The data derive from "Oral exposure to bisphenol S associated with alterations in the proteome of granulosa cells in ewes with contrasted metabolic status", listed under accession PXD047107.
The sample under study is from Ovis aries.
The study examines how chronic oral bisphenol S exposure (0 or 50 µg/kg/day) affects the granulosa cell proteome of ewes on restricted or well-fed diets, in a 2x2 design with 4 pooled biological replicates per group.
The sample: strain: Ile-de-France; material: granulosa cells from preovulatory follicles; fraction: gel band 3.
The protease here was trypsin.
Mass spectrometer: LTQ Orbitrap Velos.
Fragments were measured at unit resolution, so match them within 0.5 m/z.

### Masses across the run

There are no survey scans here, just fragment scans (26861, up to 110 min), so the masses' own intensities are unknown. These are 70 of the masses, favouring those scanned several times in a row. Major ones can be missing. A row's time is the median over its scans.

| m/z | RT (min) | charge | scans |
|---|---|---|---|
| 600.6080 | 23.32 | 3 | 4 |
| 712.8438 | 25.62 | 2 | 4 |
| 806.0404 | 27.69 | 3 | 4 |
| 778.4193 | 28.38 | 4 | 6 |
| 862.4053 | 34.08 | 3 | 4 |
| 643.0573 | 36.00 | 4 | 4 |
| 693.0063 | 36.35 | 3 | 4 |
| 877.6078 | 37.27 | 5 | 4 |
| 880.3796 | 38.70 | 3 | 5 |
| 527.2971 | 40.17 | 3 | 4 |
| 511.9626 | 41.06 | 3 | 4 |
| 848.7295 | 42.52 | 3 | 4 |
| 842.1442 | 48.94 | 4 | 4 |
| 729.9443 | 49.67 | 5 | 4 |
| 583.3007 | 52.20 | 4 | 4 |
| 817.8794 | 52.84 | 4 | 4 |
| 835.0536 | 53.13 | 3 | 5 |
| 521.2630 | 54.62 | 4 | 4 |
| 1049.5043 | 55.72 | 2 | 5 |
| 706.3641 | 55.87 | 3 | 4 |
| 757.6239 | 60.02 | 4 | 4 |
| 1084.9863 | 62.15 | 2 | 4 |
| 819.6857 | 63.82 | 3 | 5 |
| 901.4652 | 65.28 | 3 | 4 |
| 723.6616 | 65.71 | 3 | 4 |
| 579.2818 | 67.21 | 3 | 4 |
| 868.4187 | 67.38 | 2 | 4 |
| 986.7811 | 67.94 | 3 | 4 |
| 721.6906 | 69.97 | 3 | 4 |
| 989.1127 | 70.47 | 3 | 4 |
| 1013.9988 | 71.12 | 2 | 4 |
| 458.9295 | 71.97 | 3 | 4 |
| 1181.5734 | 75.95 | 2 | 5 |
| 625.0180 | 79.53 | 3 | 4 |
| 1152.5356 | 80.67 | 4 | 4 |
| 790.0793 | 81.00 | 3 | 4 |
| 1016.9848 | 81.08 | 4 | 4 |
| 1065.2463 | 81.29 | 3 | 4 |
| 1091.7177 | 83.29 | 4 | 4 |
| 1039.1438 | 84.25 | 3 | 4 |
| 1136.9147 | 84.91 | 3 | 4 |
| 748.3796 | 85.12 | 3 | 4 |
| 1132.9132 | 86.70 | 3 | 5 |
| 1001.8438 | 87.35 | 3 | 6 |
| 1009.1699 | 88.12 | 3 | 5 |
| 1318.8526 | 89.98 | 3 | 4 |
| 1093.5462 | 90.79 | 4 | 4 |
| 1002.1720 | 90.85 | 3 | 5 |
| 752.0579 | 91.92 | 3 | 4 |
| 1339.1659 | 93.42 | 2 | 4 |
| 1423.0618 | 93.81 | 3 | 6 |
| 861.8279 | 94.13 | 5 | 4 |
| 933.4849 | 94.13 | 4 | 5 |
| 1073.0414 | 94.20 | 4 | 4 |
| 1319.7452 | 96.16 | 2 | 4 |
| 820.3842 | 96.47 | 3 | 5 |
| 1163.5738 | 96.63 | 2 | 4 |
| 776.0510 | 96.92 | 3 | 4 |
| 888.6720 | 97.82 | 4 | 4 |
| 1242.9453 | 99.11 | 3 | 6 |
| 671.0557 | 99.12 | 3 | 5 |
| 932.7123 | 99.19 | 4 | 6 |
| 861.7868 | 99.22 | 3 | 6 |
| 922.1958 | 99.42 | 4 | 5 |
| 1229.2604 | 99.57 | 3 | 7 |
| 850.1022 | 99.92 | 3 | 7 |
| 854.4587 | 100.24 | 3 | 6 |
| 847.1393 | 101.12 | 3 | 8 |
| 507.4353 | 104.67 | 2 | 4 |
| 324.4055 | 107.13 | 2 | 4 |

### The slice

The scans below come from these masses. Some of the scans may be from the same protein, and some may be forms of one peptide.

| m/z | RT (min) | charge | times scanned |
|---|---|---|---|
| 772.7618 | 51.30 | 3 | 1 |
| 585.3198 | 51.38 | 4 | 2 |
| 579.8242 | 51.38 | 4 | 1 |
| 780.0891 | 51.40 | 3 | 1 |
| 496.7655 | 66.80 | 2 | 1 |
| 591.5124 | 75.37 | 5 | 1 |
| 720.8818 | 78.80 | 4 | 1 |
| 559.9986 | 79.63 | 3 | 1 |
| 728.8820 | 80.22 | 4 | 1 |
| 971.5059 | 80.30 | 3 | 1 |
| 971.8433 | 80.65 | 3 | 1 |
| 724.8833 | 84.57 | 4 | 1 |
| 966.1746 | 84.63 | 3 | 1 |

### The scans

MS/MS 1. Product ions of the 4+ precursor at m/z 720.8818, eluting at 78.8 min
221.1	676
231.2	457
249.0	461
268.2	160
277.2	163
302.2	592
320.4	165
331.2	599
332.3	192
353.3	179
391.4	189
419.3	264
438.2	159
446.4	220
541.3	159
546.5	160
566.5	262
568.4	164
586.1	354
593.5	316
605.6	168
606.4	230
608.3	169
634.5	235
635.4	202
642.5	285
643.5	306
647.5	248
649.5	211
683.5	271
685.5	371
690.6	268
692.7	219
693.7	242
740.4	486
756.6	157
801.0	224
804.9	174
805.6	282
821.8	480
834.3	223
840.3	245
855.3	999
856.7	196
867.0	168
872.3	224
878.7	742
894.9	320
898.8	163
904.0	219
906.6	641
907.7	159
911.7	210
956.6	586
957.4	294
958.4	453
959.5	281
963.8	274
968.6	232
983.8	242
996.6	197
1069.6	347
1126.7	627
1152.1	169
Fragment annotation:
y3 +PSK: 331.2
y4 +D: 446.4
y5 +F: 593.5
y6 +M[Oxidation]: 740.4
y7 +D: 855.3
y8 +T: 956.6
y9 +I: 1069.6
y10 +G: 1126.7
b2 +FT: 249.0
b3 +A: 320.4
b4 +V: 419.3
b8: 834.3
b16+++: 586.1
b17++ +G: 906.6
b2-H2O: 231.2
b3-H2O: 302.2
a2: 221.1
b15++ or y22+++: 821.8
y8 13C: 957.4
Rank 1: FTAVAQTDLKEPLKVLGITDM[Oxidation]FDPSK
Confidence: 0.99

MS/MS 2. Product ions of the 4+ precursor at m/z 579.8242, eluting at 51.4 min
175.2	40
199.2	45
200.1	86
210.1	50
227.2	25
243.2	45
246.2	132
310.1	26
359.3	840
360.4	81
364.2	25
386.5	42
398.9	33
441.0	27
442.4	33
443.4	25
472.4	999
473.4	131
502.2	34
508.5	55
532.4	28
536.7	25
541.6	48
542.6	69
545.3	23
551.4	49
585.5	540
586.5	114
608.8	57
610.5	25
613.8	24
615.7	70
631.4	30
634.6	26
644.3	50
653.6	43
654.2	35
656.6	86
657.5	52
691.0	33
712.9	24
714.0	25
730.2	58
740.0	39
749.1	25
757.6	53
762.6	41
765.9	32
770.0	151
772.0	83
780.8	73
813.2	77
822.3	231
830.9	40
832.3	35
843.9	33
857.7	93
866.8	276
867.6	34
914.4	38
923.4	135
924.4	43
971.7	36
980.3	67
Fragment annotation:
y1 +R: 175.2
y2 +A: 246.2
y3 +I: 359.3
y4 +L: 472.4
y5 +I: 585.5
y6 +A: 656.6
b2 +AK: 200.1
b4 +IE: 442.4
b18++: 866.8
b19++ +I: 923.4
b18-H2O++: 857.7
b17-H2O++ or b17-NH3++: 822.3
y3 13C: 360.4
y4 13C: 473.4
y5 13C: 586.5
Rank 1: AKIEVSEDGTKASAATTAILIAR
Confidence: 0.99

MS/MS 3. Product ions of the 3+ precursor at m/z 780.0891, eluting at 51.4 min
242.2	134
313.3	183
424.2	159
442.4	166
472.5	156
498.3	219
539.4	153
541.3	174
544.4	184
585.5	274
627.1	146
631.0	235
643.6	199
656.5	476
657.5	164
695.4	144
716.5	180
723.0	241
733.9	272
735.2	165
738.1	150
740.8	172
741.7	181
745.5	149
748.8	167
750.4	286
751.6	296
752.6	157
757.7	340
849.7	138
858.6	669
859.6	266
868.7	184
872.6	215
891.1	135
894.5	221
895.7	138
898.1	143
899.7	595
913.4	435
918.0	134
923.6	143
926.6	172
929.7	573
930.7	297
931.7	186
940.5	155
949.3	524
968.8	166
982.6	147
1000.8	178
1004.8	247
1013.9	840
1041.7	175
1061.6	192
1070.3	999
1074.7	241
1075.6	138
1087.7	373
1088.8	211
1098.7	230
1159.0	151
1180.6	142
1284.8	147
Compared with scan 2, this peptide measures about 21.98 Da heavier. The peaks in common include that scan's b4, y4, y5 and y6.
Fragment annotation:
y4: 472.5
y5 +I: 585.5
y6 +A: 656.5
y7 +T: 757.7
y8 +T: 858.6
y9 +A: 929.7
y10 +A: 1000.8
y11 +S: 1087.7
y11++: 544.4
y15++: 723.0
y18++ +SED[Cation:Na]: 899.7
y19++ +V: 949.3
y20++ +E: 1013.9
y21++ +I: 1070.3
b3 +AKI: 313.3
b4 +E: 442.4
b5 +V: 541.3
b8 +SED[Cation:Na]: 894.5
b11 +GTK: 1180.6
b18-H2O++: 868.7
y6 13C: 657.5
y8 13C: 859.6
y9 13C: 930.7
y11 13C: 1088.8
Rank 1: AKIEVSEDGTKASAATTAILIAR plus a sodium ion in place of a proton (+21.982 Da), site not determined
Confidence: 0.90

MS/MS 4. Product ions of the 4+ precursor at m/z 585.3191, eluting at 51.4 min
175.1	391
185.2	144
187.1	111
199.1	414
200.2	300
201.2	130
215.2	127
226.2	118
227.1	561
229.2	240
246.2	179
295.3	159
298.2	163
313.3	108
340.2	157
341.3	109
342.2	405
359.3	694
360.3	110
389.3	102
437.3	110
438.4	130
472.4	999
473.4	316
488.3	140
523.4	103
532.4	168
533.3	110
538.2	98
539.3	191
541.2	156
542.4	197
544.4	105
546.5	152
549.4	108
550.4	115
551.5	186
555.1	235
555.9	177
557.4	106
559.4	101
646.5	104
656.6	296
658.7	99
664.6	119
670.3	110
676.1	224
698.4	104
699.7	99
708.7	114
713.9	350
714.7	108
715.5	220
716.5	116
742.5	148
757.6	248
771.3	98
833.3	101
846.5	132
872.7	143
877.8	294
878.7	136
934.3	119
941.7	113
Fragment annotation: -
Rank 1: no peptide assigned

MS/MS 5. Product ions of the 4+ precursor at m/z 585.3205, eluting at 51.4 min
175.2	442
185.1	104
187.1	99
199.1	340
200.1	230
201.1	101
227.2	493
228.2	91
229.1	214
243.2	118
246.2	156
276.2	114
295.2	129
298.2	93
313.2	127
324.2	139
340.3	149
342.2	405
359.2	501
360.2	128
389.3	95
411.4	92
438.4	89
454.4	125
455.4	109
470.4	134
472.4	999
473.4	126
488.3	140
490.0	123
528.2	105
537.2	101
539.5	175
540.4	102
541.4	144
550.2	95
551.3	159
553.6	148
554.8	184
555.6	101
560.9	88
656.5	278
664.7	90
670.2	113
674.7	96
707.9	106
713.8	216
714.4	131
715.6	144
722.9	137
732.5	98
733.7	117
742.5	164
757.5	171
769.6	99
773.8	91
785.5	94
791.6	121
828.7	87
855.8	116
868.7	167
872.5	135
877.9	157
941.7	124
Fragment annotation: -
Rank 1: unassigned

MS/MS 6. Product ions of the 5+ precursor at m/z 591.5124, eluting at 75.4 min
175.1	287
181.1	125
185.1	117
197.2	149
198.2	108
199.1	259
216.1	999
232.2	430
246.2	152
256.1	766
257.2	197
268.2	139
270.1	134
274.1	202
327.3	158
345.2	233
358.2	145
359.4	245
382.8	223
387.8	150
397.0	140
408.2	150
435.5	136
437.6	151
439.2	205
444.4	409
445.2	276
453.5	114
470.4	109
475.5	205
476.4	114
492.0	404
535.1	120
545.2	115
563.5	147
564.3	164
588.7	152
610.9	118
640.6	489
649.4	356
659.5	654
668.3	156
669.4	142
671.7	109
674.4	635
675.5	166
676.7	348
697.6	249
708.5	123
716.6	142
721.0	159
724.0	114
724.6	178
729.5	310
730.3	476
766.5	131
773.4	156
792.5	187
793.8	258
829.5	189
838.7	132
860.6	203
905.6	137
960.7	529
Fragment annotation:
y1 +R: 175.1
y2 +G: 232.2
y8: 829.5
b2 +SQ: 216.1
b7++: 397.0
b8 +I: 905.6
b8++: 453.5
b2-NH3: 199.1
y9 or b18-NH3++: 960.7
Rank 1: SQPHDNIIISPH[Carbamidomethyl]GIASVLGMLQLGADGR
Confidence: 0.15
Alternatives: SQPHDNIIISPHGIASVLGM[Carbamidomethyl]LQLGADGR [0.15]
Positional isomers that this scan does not fully resolve.

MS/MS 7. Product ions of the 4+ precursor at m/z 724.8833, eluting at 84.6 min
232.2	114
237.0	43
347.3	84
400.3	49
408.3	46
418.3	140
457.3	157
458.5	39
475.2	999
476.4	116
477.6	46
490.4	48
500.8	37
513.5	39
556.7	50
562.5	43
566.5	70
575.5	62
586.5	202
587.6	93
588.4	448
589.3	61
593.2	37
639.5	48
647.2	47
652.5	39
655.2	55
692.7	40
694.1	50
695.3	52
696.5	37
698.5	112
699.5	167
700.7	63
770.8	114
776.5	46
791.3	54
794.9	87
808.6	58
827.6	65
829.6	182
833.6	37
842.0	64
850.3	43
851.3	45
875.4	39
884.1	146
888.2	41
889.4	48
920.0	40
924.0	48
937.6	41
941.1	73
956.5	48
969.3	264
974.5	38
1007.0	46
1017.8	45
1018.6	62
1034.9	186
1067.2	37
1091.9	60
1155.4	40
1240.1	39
Fragment annotation:
y2 +GR: 232.2
y3 +D: 347.3
y4 +A: 418.3
y5 +G: 475.2
y6 +L: 588.4
y8 +LQ: 829.6
b9: 1018.6
b17++: 884.1
b19++ +LG: 969.3
b20++ +M: 1034.9
b22++ +LQ: 1155.4
y4-H2O: 400.3
y5-H2O: 457.3
b22+++ or y16-H2O++: 770.8
y5-H2O 13C: 458.5
y5 13C: 476.4
y6 13C: 589.3
Rank 1: SQPHDNIIISPHGIASVLGMLQLGADGR
Confidence: 0.99

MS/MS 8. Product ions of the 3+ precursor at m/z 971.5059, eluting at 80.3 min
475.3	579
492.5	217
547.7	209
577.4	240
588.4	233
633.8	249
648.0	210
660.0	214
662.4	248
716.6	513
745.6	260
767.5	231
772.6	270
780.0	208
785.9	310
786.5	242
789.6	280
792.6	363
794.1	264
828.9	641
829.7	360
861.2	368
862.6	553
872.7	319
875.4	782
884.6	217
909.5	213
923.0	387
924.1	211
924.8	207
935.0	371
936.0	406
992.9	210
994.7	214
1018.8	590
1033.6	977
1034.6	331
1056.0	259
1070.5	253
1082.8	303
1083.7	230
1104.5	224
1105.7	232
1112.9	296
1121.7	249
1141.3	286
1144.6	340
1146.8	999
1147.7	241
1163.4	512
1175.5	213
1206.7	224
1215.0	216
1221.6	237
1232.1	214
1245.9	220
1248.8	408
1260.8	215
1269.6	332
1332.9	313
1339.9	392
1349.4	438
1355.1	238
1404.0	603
Relative to scan 7, this peptide measures about 15.99 Da heavier. Recurring here: scan 7's b9, y5, y6 and y8. Moved by the same mass, divided by the ion's charge: scan 7's b22++ to 1163.4.
Fragment annotation:
y5: 475.3
y6 +L: 588.4
y7 +Q: 716.6
y8 +L: 829.7
y10 +GM[Oxidation]: 1033.6
y11 +L: 1146.8
y12 +V: 1245.9
y13 +S: 1332.9
y14 +A: 1404.0
y26++: 1349.4
b7: 792.6
b9 +II: 1018.8
b10 +S: 1105.7
b12 +PH: 1339.9
b22++: 1163.4
y10 13C: 1034.6
y11 13C: 1147.7
Rank 1: SQPHDNIIISPHGIASVLGM[Oxidation]LQLGADGR
Confidence: 0.99

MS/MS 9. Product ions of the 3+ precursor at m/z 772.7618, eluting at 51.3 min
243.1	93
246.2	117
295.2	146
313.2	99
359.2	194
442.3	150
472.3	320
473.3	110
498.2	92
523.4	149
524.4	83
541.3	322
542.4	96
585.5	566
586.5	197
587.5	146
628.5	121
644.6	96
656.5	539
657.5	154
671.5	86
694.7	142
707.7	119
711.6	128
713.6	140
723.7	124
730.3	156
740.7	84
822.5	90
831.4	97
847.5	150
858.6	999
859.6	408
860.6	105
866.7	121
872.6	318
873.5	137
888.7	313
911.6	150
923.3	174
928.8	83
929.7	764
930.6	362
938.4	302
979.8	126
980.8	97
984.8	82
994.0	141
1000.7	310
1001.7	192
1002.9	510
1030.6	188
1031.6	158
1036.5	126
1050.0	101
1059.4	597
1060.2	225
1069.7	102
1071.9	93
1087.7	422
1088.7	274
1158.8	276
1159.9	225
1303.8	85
The same neutral mass as scan 2, in a different charge state and at about the same time. The peaks in common include that scan's b4, b18++, b19++, y2, y3, y4, y5 and y6.
Fragment annotation:
y2 +AR: 246.2
y3 +I: 359.2
y4 +L: 472.3
y5 +I: 585.5
y6 +A: 656.5
y8 +TT: 858.6
y9 +A: 929.7
y10 +A: 1000.7
y11 +S: 1087.7
y18++: 888.7
y19++ +V: 938.4
y20++ +E: 1002.9
y21++ +I: 1059.4
b3 +AKI: 313.2
b4 +E: 442.3
b5 +V: 541.3
b6 +S: 628.5
b8 +ED: 872.6
b10 +GT: 1030.6
b15++: 730.3
b18++ +TTA: 866.7
b19++ +I: 923.3
b20++ +L: 979.8
b22++ +IA: 1071.9
y9-H2O: 911.6
y11-H2O: 1069.7
b5-H2O: 523.4
y14++ or b14++: 694.7
y12 or b11: 1158.8
y4 13C: 473.3
b5 13C: 542.4
y5 13C: 586.5
y6 13C: 657.5
y8 13C: 859.6
b8 13C: 873.5
y9 13C: 930.6
y10 13C: 1001.7
y11 13C: 1088.7
Rank 1: AKIEVSEDGTKASAATTAILIAR
Confidence: 0.99

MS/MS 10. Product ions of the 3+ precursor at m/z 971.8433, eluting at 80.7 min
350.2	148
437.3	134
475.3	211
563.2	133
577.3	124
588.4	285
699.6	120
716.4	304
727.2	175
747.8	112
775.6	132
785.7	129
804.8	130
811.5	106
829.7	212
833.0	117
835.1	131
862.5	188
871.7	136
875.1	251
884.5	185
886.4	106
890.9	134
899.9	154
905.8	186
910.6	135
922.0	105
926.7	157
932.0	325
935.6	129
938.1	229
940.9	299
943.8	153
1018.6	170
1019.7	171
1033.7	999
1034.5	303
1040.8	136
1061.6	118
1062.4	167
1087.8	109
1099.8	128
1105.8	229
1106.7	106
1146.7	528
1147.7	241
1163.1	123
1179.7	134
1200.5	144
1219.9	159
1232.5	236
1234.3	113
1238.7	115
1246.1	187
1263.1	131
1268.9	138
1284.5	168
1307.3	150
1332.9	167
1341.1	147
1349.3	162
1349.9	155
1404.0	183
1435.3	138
Fragment annotation:
y5: 475.3
y6 +L: 588.4
y7 +Q: 716.4
y8 +L: 829.7
y10 +GM[Oxidation]: 1033.7
y11 +L: 1146.7
y13 +SV: 1332.9
y14 +A: 1404.0
y24++: 1232.5
y26++ +PH: 1349.3
b9: 1018.6
b10 +S: 1105.8
b18++: 940.9
b23++: 1219.9
b7-NH3: 775.6
b10-H2O: 1087.8
b18-H2O++: 932.0
y10 13C: 1034.5
b10 13C: 1106.7
y11 13C: 1147.7
Rank 1: SQPHDNIIISPHGIASVLGM[Oxidation]LQLGADGR with an M+1 precursor
Confidence: 0.90

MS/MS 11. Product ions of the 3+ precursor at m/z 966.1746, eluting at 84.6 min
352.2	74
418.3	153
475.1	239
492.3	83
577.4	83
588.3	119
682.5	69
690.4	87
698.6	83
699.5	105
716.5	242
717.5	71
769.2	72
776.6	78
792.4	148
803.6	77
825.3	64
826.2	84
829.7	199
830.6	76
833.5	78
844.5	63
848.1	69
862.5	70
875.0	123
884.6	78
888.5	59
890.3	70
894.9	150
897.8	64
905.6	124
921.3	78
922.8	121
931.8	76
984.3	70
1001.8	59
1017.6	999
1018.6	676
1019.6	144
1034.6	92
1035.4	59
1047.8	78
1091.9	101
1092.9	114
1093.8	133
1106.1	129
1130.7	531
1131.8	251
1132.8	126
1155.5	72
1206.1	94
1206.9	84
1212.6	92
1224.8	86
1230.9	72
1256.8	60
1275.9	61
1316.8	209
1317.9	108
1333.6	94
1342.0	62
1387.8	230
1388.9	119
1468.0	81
The same neutral mass as scan 7, in a different charge state and at about the same time. Recurring here: that scan's b20++, y4, y6 and y8.
Fragment annotation:
y4: 418.3
y6 +LG: 588.3
y7 +Q: 716.5
y8 +L: 829.7
y10 +GM: 1017.6
y11 +L: 1130.7
y13 +SV: 1316.8
y14 +A: 1387.8
y17++ +HGI: 848.1
y26+++: 894.9
b7: 792.4
b8 +I: 905.6
b20++: 1034.6
b25++: 1275.9
b26++ +D: 1333.6
y12-NH3: 1212.6
b17-H2O++: 875.0
y7 13C: 717.5
y8 13C: 830.6
y11 13C: 1131.8
y13 13C: 1317.9
y14 13C: 1388.9
Rank 1: SQPHDNIIISPHGIASVLGMLQLGADGR
Confidence: 0.99

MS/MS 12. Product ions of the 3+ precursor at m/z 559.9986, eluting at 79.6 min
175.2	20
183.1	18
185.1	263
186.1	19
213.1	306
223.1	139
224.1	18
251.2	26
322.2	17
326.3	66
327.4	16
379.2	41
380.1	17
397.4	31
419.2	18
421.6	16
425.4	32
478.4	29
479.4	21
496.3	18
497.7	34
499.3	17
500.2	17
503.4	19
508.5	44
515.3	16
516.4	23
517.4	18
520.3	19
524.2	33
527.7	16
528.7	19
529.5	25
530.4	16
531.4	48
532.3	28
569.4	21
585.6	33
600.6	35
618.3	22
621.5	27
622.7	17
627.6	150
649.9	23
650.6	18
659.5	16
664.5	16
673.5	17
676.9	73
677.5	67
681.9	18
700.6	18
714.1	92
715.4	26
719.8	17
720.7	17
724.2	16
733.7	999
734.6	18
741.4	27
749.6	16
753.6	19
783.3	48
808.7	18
Fragment annotation:
y1 +R: 175.2
y4 +GLW: 531.4
y10++: 627.6
y11++ +V: 676.9
y12++ +L: 733.7
y13++ +V: 783.3
b2 +LV: 213.1
b3 +L: 326.3
b4 +V: 425.4
a2: 185.1
Rank 1: LVLVNAVYFKGLWR
Confidence: 0.98

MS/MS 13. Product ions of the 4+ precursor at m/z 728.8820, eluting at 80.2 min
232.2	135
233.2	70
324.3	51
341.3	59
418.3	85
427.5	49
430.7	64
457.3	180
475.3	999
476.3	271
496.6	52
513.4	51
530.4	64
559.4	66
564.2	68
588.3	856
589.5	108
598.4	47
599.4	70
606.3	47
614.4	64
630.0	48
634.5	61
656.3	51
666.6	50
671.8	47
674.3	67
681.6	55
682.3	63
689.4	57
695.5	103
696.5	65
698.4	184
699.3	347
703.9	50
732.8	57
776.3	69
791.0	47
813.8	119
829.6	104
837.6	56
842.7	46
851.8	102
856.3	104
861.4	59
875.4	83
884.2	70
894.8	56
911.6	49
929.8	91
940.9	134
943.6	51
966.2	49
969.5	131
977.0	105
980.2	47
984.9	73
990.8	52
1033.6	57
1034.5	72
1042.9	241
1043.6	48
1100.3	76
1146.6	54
The same neutral mass as scan 8, at another charge and at about the same time. The peaks in common include scan 8's y5, y6, y8 and y11.
Fragment annotation:
y2 +GR: 232.2
y4 +AD: 418.3
y5 +G: 475.3
y6 +L: 588.3
y8 +LQ: 829.6
y11 +LGM[Oxidation]: 1146.6
b15++: 791.0
b17++ +SV: 884.2
b18++ +L: 940.9
b19++ +G: 969.5
b20++ +M[Oxidation]: 1042.9
b20+++: 695.5
b23+++ +LQL: 813.8
y5-H2O: 457.3
y7-H2O: 698.4
b13++ or y7-NH3: 699.3
y17++ or b25+++: 856.3
b17-H2O++ or b17-NH3++: 875.4
y5 13C: 476.3
y6 13C: 589.5
Rank 1: SQPHDNIIISPHGIASVLGM[Oxidation]LQLGADGR
Confidence: 0.90

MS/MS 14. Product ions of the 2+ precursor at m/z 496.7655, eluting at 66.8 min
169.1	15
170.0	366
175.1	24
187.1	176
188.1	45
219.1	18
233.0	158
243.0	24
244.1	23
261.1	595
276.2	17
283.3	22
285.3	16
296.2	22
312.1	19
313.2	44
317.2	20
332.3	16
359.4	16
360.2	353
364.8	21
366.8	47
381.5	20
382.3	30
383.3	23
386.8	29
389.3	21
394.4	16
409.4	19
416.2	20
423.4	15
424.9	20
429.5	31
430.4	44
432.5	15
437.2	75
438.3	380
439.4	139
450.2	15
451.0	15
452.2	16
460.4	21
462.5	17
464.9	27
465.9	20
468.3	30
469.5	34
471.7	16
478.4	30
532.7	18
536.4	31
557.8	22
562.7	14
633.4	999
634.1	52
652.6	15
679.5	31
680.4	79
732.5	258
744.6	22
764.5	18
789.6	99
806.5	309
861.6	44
Fragment annotation:
y1 +R: 175.1
y2 +T: 276.2
y3 +I: 389.3
y4 +F: 536.4
y5 +P: 633.4
y5++: 317.2
y6 +V: 732.5
y6++: 366.8
y7 +E: 861.6
b2 +ME: 261.1
b3 +V: 360.2
b2-H2O: 243.0
a2: 233.0
Rank 1: MEVPFITR
Confidence: 0.98

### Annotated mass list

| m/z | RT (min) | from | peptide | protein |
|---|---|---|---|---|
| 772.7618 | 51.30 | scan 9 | AKIEVSEDGTKASAATTAILIAR | SERPINE2 |
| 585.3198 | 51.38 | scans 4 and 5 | unknown | - |
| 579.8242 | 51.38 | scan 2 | AKIEVSEDGTKASAATTAILIAR | SERPINE2 |
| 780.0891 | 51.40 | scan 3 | AKIEVSEDGTKASAATTAILIAR, carrying a sodium ion in place of a proton (+21.982 Da) at an undetermined site | SERPINE2 |
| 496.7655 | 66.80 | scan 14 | MEVPFITR | SERPINE2 |
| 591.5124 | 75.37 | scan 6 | SQPHDNIIISPH[Carbamidomethyl]GIASVLGMLQLGADGR (only a guess) | SERPINE2, if the peptide is right |
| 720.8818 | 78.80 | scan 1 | FTAVAQTDLKEPLKVLGITDM[Oxidation]FDPSK | SERPINE2 |
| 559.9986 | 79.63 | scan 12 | LVLVNAVYFKGLWR | SERPINE2 |
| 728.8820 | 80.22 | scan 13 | SQPHDNIIISPHGIASVLGM[Oxidation]LQLGADGR | SERPINE2 |
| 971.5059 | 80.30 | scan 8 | SQPHDNIIISPHGIASVLGM[Oxidation]LQLGADGR | SERPINE2 |
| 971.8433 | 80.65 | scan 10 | SQPHDNIIISPHGIASVLGM[Oxidation]LQLGADGR with an M+1 precursor | SERPINE2 |
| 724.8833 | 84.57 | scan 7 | SQPHDNIIISPHGIASVLGMLQLGADGR | SERPINE2 |
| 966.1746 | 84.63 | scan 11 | SQPHDNIIISPHGIASVLGMLQLGADGR | SERPINE2 |

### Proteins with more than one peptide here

- Scans 1, 2, 3, 7, 8, 9, 10, 11, 12, 13 and 14: 5 peptides of Serpin family E member 2 (SERPINE2, A0AC11C3U7). These scans cover residues 57-84, 134-141, 193-206, 308-333 and 354-376 of its 409 residues. Scan 6 may belong here too.